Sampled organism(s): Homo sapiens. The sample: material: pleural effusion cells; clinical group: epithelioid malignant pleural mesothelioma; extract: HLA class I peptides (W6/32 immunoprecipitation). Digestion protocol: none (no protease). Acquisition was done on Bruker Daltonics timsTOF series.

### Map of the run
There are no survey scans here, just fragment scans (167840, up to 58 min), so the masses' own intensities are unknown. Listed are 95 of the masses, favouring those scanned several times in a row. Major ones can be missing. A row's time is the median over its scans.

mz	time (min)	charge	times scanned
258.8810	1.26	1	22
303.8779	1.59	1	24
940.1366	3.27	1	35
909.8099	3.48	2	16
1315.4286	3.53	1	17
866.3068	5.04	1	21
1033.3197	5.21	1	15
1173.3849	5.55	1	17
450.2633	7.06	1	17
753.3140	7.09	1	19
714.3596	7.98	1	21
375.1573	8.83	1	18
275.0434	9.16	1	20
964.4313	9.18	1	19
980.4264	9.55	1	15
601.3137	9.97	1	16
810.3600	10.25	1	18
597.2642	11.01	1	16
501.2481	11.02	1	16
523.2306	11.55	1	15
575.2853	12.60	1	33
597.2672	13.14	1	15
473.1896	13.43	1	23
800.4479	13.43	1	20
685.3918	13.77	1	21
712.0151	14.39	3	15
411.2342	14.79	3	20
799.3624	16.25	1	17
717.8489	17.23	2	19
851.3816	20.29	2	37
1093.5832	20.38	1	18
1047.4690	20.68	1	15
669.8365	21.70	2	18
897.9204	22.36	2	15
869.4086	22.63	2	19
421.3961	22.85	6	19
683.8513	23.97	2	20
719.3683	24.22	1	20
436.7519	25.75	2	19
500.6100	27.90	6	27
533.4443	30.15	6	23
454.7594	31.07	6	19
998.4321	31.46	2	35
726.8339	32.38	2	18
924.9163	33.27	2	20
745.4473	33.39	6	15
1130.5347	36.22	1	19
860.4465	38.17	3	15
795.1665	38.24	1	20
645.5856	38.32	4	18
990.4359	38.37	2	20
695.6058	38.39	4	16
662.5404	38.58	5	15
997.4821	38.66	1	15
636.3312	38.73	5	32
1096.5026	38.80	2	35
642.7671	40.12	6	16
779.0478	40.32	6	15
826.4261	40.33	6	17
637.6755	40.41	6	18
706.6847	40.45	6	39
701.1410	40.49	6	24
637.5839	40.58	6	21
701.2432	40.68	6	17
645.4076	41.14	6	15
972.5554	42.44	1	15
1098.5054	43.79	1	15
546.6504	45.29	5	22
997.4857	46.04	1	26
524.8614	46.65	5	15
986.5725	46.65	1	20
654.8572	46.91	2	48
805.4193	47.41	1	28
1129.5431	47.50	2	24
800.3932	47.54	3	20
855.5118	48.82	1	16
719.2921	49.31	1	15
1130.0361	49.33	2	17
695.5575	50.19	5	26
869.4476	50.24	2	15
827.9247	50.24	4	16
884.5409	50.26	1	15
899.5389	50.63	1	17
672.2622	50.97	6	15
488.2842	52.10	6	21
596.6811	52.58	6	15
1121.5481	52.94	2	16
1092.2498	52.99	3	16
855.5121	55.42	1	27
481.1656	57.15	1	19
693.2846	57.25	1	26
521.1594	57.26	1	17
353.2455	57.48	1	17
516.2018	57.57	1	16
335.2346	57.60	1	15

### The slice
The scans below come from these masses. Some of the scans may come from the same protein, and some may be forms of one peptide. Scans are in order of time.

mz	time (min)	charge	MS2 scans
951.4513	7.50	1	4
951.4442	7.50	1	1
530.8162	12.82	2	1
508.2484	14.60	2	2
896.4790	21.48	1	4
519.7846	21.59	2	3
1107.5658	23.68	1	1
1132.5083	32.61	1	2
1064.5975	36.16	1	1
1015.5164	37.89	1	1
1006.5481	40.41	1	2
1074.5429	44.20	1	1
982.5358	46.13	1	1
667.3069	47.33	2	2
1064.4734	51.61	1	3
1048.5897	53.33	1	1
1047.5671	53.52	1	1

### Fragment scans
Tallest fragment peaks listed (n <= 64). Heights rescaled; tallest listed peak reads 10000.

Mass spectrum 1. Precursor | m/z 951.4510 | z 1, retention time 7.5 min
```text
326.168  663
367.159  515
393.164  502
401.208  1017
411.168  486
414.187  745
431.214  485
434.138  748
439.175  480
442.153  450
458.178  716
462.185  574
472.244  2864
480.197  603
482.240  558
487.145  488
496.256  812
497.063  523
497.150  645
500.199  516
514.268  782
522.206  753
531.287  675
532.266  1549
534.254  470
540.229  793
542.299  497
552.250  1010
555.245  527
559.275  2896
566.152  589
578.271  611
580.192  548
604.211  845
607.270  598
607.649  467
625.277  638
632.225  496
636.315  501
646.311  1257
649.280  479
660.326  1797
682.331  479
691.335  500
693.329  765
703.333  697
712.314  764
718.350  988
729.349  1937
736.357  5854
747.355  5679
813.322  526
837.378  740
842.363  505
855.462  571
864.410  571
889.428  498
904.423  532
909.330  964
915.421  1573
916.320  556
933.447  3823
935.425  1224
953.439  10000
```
Likeliest peptide: SQKGASSTW (prob. 90%); LSRDSSTW (prob. 5%)
Different peptides fit this precursor.
Source protein: CCAAT/enhancer-binding protein zeta (CEBPZ, Q03701)
Fragment assignments (best match):
393.164,y3
480.197,y4
736.357,y7
864.410,y8
401.208,b4
472.244,b5
559.275,b6
646.311,b7
747.355,b8
462.185,y4-H2O
718.350,y7-H2O
729.349,b8-H2O
531.287,a6
933.447,p-H2O

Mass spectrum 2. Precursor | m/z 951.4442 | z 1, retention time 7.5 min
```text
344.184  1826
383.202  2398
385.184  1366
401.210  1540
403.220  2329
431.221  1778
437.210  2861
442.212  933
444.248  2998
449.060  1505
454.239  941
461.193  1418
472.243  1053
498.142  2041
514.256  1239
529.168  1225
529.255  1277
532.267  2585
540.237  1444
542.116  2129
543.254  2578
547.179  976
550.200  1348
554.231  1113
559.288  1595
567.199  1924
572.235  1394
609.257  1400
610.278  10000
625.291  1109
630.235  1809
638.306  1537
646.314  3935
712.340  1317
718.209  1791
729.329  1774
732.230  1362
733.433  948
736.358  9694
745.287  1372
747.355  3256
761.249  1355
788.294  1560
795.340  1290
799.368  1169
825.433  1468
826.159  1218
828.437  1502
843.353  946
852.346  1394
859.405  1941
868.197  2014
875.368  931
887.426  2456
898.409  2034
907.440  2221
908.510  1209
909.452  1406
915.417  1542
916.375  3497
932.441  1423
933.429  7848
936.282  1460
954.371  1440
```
Same precursor as scan 1 and at about the same time. The peaks in common include scan 1's b4, b5, b6, b7, b8 and y7.
Likeliest peptide: SQKGASSTW (prob. 99%)
Source protein: CCAAT/enhancer-binding protein zeta (CEBPZ, Q03701)
Fragment assignments:
736.358,y7
344.184,b3
401.210,b4
472.243,b5
559.288,b6
646.314,b7
747.355,b8
383.202,b4-H2O
454.239,b5-H2O
729.329,b8-H2O
444.248,a5
933.429,p-H2O

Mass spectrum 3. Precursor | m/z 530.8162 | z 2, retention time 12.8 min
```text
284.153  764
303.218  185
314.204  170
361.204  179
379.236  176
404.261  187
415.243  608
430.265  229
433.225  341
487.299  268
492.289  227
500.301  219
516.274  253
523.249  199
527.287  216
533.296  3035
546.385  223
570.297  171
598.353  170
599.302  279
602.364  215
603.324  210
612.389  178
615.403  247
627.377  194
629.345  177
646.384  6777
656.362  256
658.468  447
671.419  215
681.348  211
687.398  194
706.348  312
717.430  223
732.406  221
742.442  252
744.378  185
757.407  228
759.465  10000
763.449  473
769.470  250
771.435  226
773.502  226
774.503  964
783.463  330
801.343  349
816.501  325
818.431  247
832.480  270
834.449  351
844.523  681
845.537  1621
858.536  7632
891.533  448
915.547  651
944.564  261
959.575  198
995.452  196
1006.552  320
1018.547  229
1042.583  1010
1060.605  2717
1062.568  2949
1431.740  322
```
Likeliest peptide: TTVLIETKR (prob. 99%)
Source protein: Neuroligin-4, X-linked (NLGN4X, Q8N0W4) (or a close relative)
Fragment assignments:
303.218,y2
404.261,y3
533.296,y4
646.384,y5
759.465,y6
858.536,y7
959.575,y8
415.243,b4
516.274,y4-NH3
629.345,y5-NH3
742.442,y6-NH3
284.153,b3-H2O
314.204,TVL internal

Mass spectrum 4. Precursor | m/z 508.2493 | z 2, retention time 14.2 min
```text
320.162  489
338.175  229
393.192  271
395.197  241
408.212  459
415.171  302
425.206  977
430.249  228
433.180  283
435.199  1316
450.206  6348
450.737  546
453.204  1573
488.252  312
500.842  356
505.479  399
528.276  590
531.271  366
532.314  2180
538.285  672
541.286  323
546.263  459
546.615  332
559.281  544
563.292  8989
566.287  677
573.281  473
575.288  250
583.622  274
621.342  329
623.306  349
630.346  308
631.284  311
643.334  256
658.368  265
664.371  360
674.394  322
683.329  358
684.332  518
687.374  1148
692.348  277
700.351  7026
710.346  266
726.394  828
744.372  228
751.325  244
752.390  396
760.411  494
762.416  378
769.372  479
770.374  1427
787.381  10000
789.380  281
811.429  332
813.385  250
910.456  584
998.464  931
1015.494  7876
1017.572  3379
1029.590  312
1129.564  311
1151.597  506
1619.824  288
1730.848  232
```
Likeliest peptide: DISHIGSMR (prob. 99%)
Source protein: Core histone macro-H2A.2 (MACROH2A2, Q9P0M6)
Fragment assignments:
393.192,y3
450.206,y4
563.292,y5
700.351,y6
787.381,y7
450.737,y8²⁺
453.204,b4
566.287,b5
623.306,b6
710.346,b7
433.180,y4-NH3
546.263,y5-NH3
683.329,y6-NH3
769.372,y7-H2O
435.199,b4-H2O
425.206,a4
1015.494,p
338.175,ISH internal
395.197,SHIG internal

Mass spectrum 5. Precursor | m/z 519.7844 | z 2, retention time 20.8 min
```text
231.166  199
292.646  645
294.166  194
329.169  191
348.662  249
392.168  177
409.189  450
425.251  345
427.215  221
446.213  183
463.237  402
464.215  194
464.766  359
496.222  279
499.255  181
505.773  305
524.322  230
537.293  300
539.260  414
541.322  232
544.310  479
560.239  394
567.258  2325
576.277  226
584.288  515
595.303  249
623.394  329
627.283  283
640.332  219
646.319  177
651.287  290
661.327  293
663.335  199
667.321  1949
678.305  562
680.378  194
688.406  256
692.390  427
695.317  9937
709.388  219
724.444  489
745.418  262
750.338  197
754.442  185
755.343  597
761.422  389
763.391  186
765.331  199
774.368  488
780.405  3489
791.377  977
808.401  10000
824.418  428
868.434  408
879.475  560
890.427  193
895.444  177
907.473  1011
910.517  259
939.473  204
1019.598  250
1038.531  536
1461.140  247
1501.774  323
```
Likeliest peptide: RHDSAQLVL (prob. 99%)
Source protein: Disintegrin and metalloproteinase domain-containing protein 9 (ADAM9, Q13443)
Fragment assignments:
231.166,y2
294.166,b2
409.189,b3
496.222,b4
567.258,b5
695.317,b6
808.401,b7
907.473,b8
392.168,b3-NH3
791.377,b7-NH3
890.427,b8-NH3
539.260,a5
667.321,a6
780.405,a7
879.475,a8

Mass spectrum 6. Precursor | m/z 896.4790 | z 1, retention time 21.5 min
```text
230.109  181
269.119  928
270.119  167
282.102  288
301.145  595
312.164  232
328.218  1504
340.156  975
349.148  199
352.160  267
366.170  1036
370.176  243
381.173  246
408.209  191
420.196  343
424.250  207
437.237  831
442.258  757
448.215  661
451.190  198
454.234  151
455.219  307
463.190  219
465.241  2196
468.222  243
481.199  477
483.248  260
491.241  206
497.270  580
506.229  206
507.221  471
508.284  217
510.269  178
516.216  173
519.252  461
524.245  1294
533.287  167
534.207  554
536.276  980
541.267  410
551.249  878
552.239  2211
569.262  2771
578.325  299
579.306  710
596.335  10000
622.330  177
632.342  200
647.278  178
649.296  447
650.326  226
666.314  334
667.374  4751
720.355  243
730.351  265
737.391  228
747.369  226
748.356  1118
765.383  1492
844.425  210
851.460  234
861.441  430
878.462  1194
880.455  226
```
Likeliest peptide: TQAPGNPVL (prob. 99%)
Source protein: Splicing factor U2AF 65 kDa subunit (U2AF2, P26368)
Fragment assignments:
328.218,y3
442.258,y4
596.335,y6
667.374,y7
230.109,b2
301.145,b3
455.219,b5
569.262,b6
666.314,b7
765.383,b8
424.250,y4-H2O
579.306,y6-NH3
381.173,b4-NH3
551.249,b6-H2O
552.239,b6-NH3
649.296,b7-NH3
747.369,b8-H2O
748.356,b8-NH3
541.267,a6
737.391,a8
878.462,p-H2O
269.119,PGN internal
340.156,APGN internal
366.170,PGNP internal
465.241,PGNPV internal
270.119,PGN internal iso1

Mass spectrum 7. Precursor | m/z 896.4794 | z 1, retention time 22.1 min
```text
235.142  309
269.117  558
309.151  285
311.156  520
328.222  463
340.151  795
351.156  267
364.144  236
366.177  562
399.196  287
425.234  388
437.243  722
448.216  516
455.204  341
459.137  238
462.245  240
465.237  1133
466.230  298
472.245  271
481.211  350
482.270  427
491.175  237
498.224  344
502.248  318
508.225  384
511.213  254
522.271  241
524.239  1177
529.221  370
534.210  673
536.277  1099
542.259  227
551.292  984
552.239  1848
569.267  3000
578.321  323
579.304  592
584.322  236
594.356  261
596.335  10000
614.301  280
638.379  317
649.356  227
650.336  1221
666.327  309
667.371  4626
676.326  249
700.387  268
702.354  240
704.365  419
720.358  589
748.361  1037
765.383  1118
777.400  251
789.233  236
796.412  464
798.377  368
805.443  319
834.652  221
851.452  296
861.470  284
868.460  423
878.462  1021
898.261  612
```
Same precursor as scan 6. Shared peaks include that scan's b6, b7, b8, y3, y6 and y7.
Likeliest peptide: TQAPGNPVL (prob. 95%)
Source protein: Splicing factor U2AF 65 kDa subunit (U2AF2, P26368)
Fragment assignments:
328.222,y3
596.335,y6
667.371,y7
569.267,b6
666.327,b7
765.383,b8
425.234,y4-NH3
482.270,y5-NH3
579.304,y6-NH3
650.336,y7-NH3
552.239,b6-NH3
748.361,b8-NH3
878.462,p-H2O
366.177,PGNP internal
465.237,PGNPV internal

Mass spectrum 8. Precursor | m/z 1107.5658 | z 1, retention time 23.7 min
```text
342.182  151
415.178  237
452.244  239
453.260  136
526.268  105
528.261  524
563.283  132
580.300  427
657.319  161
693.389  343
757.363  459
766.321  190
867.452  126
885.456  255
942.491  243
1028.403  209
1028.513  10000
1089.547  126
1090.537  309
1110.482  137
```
Likeliest peptide: DVAEIQTKGF (prob. 99%)
Source protein: Leucine-rich repeat serine/threonine-protein kinase 2 (LRRK2, Q5S007)
Fragment assignments:
452.244,y4
580.300,y5
693.389,y6
415.178,b4
528.261,b5
757.363,b7
885.456,b8
563.283,y5-NH3
867.452,b8-H2O
1089.547,p-H2O
1090.537,p-NH3

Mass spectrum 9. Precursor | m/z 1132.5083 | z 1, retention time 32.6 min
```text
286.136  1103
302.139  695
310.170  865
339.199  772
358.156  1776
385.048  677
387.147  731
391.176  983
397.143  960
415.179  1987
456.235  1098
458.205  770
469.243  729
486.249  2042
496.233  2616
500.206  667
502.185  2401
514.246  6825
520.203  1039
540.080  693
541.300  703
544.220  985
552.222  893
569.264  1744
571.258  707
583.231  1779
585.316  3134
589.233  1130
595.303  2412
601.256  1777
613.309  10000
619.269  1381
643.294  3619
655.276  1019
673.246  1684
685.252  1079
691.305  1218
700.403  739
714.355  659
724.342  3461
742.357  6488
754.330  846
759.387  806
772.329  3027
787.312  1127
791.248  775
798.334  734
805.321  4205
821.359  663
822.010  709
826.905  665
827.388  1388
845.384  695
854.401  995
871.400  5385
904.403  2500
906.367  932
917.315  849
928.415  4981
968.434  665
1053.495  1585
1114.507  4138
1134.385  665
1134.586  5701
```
Likeliest peptide: EVVGEVEEGW (prob. 99%)
Source protein: SH3 domain-containing kinase-binding protein 1 (SH3KBP1, Q96B97)
Fragment assignments:
520.203,y4
619.269,y5
805.321,y7
904.403,y8
514.246,b5
613.309,b6
742.357,b7
871.400,b8
928.415,b9
502.185,y4-H2O
601.256,y5-H2O
787.312,y7-H2O
496.233,b5-H2O
595.303,b6-H2O
724.342,b7-H2O
486.249,a5
585.316,a6
714.355,a7
1114.507,p-H2O
286.136,VGE internal
358.156,EVE internal
415.179,GEVE internal

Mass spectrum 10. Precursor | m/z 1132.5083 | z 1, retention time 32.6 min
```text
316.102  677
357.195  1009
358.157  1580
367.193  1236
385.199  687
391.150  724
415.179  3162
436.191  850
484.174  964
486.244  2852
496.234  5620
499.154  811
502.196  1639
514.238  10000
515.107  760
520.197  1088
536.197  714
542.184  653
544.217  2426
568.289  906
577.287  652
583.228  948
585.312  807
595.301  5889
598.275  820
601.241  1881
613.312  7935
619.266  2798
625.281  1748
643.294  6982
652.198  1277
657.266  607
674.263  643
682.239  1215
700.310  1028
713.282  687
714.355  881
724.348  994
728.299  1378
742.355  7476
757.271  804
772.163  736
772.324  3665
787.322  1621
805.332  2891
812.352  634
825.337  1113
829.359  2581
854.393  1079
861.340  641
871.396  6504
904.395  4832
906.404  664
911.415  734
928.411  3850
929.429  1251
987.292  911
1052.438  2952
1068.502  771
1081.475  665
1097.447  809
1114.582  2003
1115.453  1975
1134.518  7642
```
Same precursor as scan 9 and at about the same time. Recurring here: that scan's b6, b7, b8, b9, y4, y5, y7 and y8.
Likeliest peptide: EVVGEVEEGW (prob. 99%)
Source protein: SH3 domain-containing kinase-binding protein 1 (SH3KBP1, Q96B97)
Fragment assignments:
391.150,y3
520.197,y4
619.266,y5
805.332,y7
904.395,y8
385.199,b4
514.238,b5
613.312,b6
742.355,b7
871.396,b8
928.411,b9
787.322,y7-H2O
496.234,b5-H2O
595.301,b6-H2O
724.348,b7-H2O
486.244,a5
585.312,a6
714.355,a7
358.157,EVE internal
415.179,GEVE internal
929.429,b9 iso1

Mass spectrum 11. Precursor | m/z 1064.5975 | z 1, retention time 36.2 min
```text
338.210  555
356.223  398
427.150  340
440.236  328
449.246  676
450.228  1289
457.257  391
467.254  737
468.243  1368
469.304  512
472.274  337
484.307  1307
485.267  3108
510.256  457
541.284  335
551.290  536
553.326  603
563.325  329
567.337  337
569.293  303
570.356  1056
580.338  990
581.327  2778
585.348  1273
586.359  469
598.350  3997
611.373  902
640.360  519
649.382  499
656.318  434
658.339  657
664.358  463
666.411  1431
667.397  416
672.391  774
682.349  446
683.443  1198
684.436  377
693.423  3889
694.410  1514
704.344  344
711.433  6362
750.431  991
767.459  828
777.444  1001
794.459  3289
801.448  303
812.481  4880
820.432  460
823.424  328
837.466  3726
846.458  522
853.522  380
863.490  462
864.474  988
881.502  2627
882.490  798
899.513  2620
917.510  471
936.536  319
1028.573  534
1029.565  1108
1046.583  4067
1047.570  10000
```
Likeliest peptide: QVKELLTSF (prob. 99%)
Source protein: Splicing factor U2AF 65 kDa subunit (U2AF2, P26368)
Fragment assignments:
580.338,y5
837.466,y7
936.536,y8
356.223,b3
485.267,b4
598.350,b5
711.433,b6
812.481,b7
899.513,b8
820.432,y7-NH3
468.243,b4-NH3
581.327,b5-NH3
693.423,b6-H2O
694.410,b6-NH3
881.502,b8-H2O
882.490,b8-NH3
570.356,a5
683.443,a6
1046.583,p-H2O
1047.570,p-NH3
457.257,ELLT internal
484.307,KELL internal
684.436,a6 iso1

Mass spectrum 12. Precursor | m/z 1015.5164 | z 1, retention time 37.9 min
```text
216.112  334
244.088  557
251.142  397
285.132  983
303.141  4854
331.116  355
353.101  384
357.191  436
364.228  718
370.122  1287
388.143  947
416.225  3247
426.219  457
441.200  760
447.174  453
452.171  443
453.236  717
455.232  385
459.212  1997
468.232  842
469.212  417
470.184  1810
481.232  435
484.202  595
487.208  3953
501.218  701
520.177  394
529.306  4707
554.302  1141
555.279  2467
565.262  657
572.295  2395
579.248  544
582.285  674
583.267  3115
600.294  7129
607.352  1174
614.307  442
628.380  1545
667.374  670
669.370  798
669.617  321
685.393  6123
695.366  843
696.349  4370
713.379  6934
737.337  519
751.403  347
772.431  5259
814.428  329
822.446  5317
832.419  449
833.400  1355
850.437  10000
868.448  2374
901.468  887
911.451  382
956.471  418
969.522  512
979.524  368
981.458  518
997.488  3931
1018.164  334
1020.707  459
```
Likeliest peptide: NESGVLLHF (prob. 99%)
Source protein: Leucine-rich repeat serine/threonine-protein kinase 2 (LRRK2, Q5S007)
Fragment assignments:
303.141,y2
416.225,y3
529.306,y4
628.380,y5
685.393,y6
772.431,y7
901.468,y8
244.088,b2
331.116,b3
388.143,b4
487.208,b5
600.294,b6
713.379,b7
850.437,b8
285.132,y2-H2O
370.122,b4-H2O
470.184,b5-NH3
582.285,b6-H2O
583.267,b6-NH3
695.366,b7-H2O
696.349,b7-NH3
832.419,b8-H2O
833.400,b8-NH3
459.212,a5
572.295,a6
822.446,a8
997.488,p-H2O
364.228,LLH internal

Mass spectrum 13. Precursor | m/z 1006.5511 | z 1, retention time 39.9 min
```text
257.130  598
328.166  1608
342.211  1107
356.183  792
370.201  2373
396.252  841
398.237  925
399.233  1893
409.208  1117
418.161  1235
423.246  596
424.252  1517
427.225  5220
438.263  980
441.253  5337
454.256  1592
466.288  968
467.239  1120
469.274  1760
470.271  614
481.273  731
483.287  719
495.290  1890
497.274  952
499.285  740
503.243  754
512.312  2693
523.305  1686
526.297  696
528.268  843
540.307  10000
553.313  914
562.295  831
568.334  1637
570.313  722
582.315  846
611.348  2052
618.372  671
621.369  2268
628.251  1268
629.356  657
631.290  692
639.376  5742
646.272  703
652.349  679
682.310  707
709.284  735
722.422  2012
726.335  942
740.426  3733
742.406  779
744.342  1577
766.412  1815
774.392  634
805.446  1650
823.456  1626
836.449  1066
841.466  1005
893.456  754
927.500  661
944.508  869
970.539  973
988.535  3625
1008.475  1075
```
Likeliest peptide: AVAGAGIVTTF (prob. 99%)
Source protein: G-protein coupled receptor family C group 5 member C (GPRC5C, Q9NQ84)
Fragment assignments:
467.239,y4
836.449,y9
370.201,b5
427.225,b6
540.307,b7
639.376,b8
740.426,b9
841.466,b10
409.208,b6-H2O
621.369,b8-H2O
722.422,b9-H2O
823.456,b10-H2O
342.211,a5
399.233,a6
512.312,a7
988.535,p-H2O

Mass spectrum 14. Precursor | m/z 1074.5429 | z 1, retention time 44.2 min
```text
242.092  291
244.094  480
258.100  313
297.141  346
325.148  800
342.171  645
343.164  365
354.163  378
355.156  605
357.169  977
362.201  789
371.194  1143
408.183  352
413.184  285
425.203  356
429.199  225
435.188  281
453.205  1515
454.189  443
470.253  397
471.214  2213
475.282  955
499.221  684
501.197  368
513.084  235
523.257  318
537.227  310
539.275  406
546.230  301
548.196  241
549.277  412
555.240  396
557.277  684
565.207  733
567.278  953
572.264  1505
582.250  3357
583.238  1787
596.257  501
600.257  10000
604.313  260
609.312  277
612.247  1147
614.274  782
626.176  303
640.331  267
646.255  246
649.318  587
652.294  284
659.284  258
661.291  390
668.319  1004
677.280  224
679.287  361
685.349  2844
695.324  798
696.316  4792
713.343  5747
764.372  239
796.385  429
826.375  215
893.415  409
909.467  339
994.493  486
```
Likeliest peptide: ENVQEIPVF (prob. 99%)
Source protein: Disintegrin and metalloproteinase domain-containing protein 9 (ADAM9, Q13443)
Fragment assignments:
362.201,y3
475.282,y4
604.313,y5
244.094,b2
343.164,b3
471.214,b4
600.257,b5
713.343,b6
909.467,b8
453.205,b4-H2O
454.189,b4-NH3
582.250,b5-H2O
583.238,b5-NH3
695.324,b6-H2O
696.316,b6-NH3
572.264,a5
685.349,a6
342.171,NVQ internal
357.169,VQE internal
371.194,QEI internal
470.253,VQEI internal

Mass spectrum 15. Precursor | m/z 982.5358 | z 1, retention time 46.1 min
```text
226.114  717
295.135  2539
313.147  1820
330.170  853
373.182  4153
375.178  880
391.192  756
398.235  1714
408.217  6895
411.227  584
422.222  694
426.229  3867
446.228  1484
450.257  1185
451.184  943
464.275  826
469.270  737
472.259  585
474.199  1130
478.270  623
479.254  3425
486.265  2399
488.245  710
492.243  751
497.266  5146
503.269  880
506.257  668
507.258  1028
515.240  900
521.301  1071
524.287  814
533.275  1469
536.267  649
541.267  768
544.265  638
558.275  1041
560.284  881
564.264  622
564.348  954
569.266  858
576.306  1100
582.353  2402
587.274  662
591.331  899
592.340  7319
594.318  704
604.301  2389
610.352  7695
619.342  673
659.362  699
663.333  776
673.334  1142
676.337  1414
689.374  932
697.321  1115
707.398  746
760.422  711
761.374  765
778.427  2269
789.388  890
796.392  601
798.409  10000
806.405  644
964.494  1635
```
Likeliest peptide: ALPQSLPAW (prob. 99%)
Source protein: X-box-binding protein 1 (XBP1, P17861)
Fragment assignments:
373.182,y3
486.265,y4
798.409,y7
497.266,b5
610.352,b6
707.398,b7
778.427,b8
479.254,b5-H2O
592.340,b6-H2O
760.422,b8-H2O
469.270,a5
582.353,a6
226.114,PQ internal
295.135,PQS-H2O internal
313.147,PQS internal
426.229,LPQS internal
594.318,PQSLPA internal

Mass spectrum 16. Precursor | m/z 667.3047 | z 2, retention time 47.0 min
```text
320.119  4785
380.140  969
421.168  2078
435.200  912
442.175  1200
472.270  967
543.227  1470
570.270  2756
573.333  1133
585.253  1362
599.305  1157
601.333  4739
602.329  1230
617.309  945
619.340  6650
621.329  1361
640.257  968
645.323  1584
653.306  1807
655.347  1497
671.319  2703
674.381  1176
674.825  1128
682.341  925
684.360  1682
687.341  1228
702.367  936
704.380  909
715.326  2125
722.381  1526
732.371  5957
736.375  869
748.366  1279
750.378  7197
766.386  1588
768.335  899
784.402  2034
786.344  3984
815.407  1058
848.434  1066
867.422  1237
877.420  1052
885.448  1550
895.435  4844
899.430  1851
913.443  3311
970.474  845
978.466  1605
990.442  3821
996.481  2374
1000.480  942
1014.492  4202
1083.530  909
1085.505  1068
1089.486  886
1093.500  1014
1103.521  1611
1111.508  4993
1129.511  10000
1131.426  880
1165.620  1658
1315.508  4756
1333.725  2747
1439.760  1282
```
Likeliest peptide: ETIKFMYTDW (prob. 99%)
Source protein: Neuroligin-4, X-linked (NLGN4X, Q8N0W4) (or a close relative)
Fragment assignments:
320.119,y2
421.168,y3
990.442,y7
1103.521,y8
472.270,b4
619.340,b5
750.378,b6
913.443,b7
1014.492,b8
1129.511,b9
1085.505,y8-H2O
601.333,b5-H2O
732.371,b6-H2O
895.435,b7-H2O
996.481,b8-H2O
1111.508,b9-H2O
722.381,a6
885.448,a7
380.140,YTD internal
442.175,FMY internal
543.227,FMYT internal
570.270,KFMY internal
602.329,b5-H2O iso1

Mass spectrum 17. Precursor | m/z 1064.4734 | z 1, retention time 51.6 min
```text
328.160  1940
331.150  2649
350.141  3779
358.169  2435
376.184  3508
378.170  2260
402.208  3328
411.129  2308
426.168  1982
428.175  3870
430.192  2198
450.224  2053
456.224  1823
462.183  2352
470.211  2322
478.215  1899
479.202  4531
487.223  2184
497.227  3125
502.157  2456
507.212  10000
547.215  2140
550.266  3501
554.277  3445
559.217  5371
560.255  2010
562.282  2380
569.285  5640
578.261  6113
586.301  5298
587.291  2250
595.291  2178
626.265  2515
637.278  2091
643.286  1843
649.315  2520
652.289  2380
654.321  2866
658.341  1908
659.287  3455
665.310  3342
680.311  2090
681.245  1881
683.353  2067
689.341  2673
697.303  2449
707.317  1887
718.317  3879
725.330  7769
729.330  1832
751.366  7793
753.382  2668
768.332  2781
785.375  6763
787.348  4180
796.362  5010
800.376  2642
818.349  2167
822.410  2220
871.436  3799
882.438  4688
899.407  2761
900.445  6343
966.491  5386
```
Likeliest peptide: EVFMAFASY (prob. 99%)
Source protein: Microsomal glutathione S-transferase 1 (MGST1, P10620)
Fragment assignments:
487.223,y4
376.184,b3
578.261,b5
725.330,b6
796.362,b7
818.349,y7-H2O
560.255,b5-H2O
707.317,b6-H2O
550.266,a5

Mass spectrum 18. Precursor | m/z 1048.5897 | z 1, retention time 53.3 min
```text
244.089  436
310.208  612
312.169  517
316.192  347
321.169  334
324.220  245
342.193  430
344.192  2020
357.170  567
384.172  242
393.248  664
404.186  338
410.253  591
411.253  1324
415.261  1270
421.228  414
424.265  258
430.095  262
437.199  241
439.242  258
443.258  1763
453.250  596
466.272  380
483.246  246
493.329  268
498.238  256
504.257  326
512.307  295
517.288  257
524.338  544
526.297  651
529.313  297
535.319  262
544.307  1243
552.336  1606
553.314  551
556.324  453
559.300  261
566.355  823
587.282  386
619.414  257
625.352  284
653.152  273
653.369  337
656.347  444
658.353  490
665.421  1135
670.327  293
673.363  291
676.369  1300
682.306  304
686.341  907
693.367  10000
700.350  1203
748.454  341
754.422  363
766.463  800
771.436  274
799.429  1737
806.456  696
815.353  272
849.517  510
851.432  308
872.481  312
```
Likeliest peptide: ELIPLVTTY (prob. 98%)
Source protein: Sterol regulatory element-binding protein cleavage-activating protein (SCAP, Q12770)
Fragment assignments:
384.172,y3
483.246,y4
693.367,y6
806.456,y7
453.250,b4
566.355,b5
665.421,b6
766.463,b7
748.454,b7-H2O
849.517,b8-H2O
310.208,PLV internal
324.220,LIP internal
411.253,PLVT internal
512.307,PLVTT internal

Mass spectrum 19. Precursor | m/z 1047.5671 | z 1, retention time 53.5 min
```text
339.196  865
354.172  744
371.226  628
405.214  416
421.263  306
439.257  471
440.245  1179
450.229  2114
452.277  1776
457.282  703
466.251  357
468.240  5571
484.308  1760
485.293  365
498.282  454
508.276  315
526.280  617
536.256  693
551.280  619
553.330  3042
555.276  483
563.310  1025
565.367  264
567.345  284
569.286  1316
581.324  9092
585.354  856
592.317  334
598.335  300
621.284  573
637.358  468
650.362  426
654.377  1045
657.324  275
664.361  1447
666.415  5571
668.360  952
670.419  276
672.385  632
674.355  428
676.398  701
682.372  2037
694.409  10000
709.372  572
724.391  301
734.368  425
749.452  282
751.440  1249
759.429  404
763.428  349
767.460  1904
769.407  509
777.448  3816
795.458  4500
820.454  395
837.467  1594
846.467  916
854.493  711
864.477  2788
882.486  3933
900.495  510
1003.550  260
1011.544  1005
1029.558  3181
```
Compared with scan 11, the neutral mass is about 17.03 Da lighter. Recurring here: scan 11's y7. Moved by the same mass: scan 11's b3 to 339.196, b4 to 468.240, b5 to 581.324, b6 to 694.409, b7 to 795.458.
Likeliest peptide: (-17.03)-QVKELLTSF (prob. 99%)
Source protein: Splicing factor U2AF 65 kDa subunit (U2AF2, P26368)
Fragment assignments:
709.372,y6
837.467,y7
339.196,b3
468.240,b4
581.324,b5
694.409,b6
795.458,b7
882.486,b8
820.454,y7-NH3
450.229,b4-H2O
563.310,b5-H2O
676.398,b6-H2O
777.448,b7-H2O
864.477,b8-H2O
440.245,a4
553.330,a5
666.415,a6
767.460,a7
854.493,a8
1029.558,p-H2O
371.226,KEL internal
484.308,KELL internal

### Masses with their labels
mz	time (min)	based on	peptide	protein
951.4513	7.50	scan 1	SQKGASSTW	CEBPZ
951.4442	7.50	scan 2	SQKGASSTW	CEBPZ
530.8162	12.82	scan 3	TTVLIETKR	NLGN4X (or a close relative)
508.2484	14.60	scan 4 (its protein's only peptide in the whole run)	DISHIGSMR	MACROH2A2 (rests on one peptide)
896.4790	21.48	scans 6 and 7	TQAPGNPVL	U2AF2
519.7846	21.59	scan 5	RHDSAQLVL	ADAM9
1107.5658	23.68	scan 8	DVAEIQTKGF	LRRK2
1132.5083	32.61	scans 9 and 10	EVVGEVEEGW	SH3KBP1
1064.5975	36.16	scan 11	QVKELLTSF	U2AF2
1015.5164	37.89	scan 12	NESGVLLHF	LRRK2
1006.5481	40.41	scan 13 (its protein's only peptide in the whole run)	AVAGAGIVTTF	GPRC5C (rests on one peptide)
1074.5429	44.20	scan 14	ENVQEIPVF	ADAM9
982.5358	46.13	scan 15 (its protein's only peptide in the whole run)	ALPQSLPAW	XBP1 (rests on one peptide)
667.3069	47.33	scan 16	ETIKFMYTDW	NLGN4X (or a close relative)
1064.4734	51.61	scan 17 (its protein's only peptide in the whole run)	EVFMAFASY	MGST1 (rests on one peptide)
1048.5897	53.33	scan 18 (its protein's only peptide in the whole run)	ELIPLVTTY	SCAP (rests on one peptide)
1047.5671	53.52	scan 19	(-17.03)-QVKELLTSF	U2AF2

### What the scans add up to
- Scans 3 and 16: 2 peptides of Neuroligin-4, X-linked (NLGN4X, Q8N0W4). These scans cover residues 418-427 and 661-669 of its 816 residues. Each could also come from a close relative.
- Scans 5 and 14: 2 peptides of Disintegrin and metalloproteinase domain-containing protein 9 (ADAM9, Q13443). These scans cover residues 297-305 and 576-584 of its 819 residues.
- Scans 6, 7, 11 and 19: 2 peptides of Splicing factor U2AF 65 kDa subunit (U2AF2, P26368). These scans cover residues 179-187 and 274-282 of its 475 residues.
- Scans 8 and 12: 2 peptides of Leucine-rich repeat serine/threonine-protein kinase 2 (LRRK2, Q5S007). These scans cover residues 640-649 and 1577-1585 of its 2527 residues.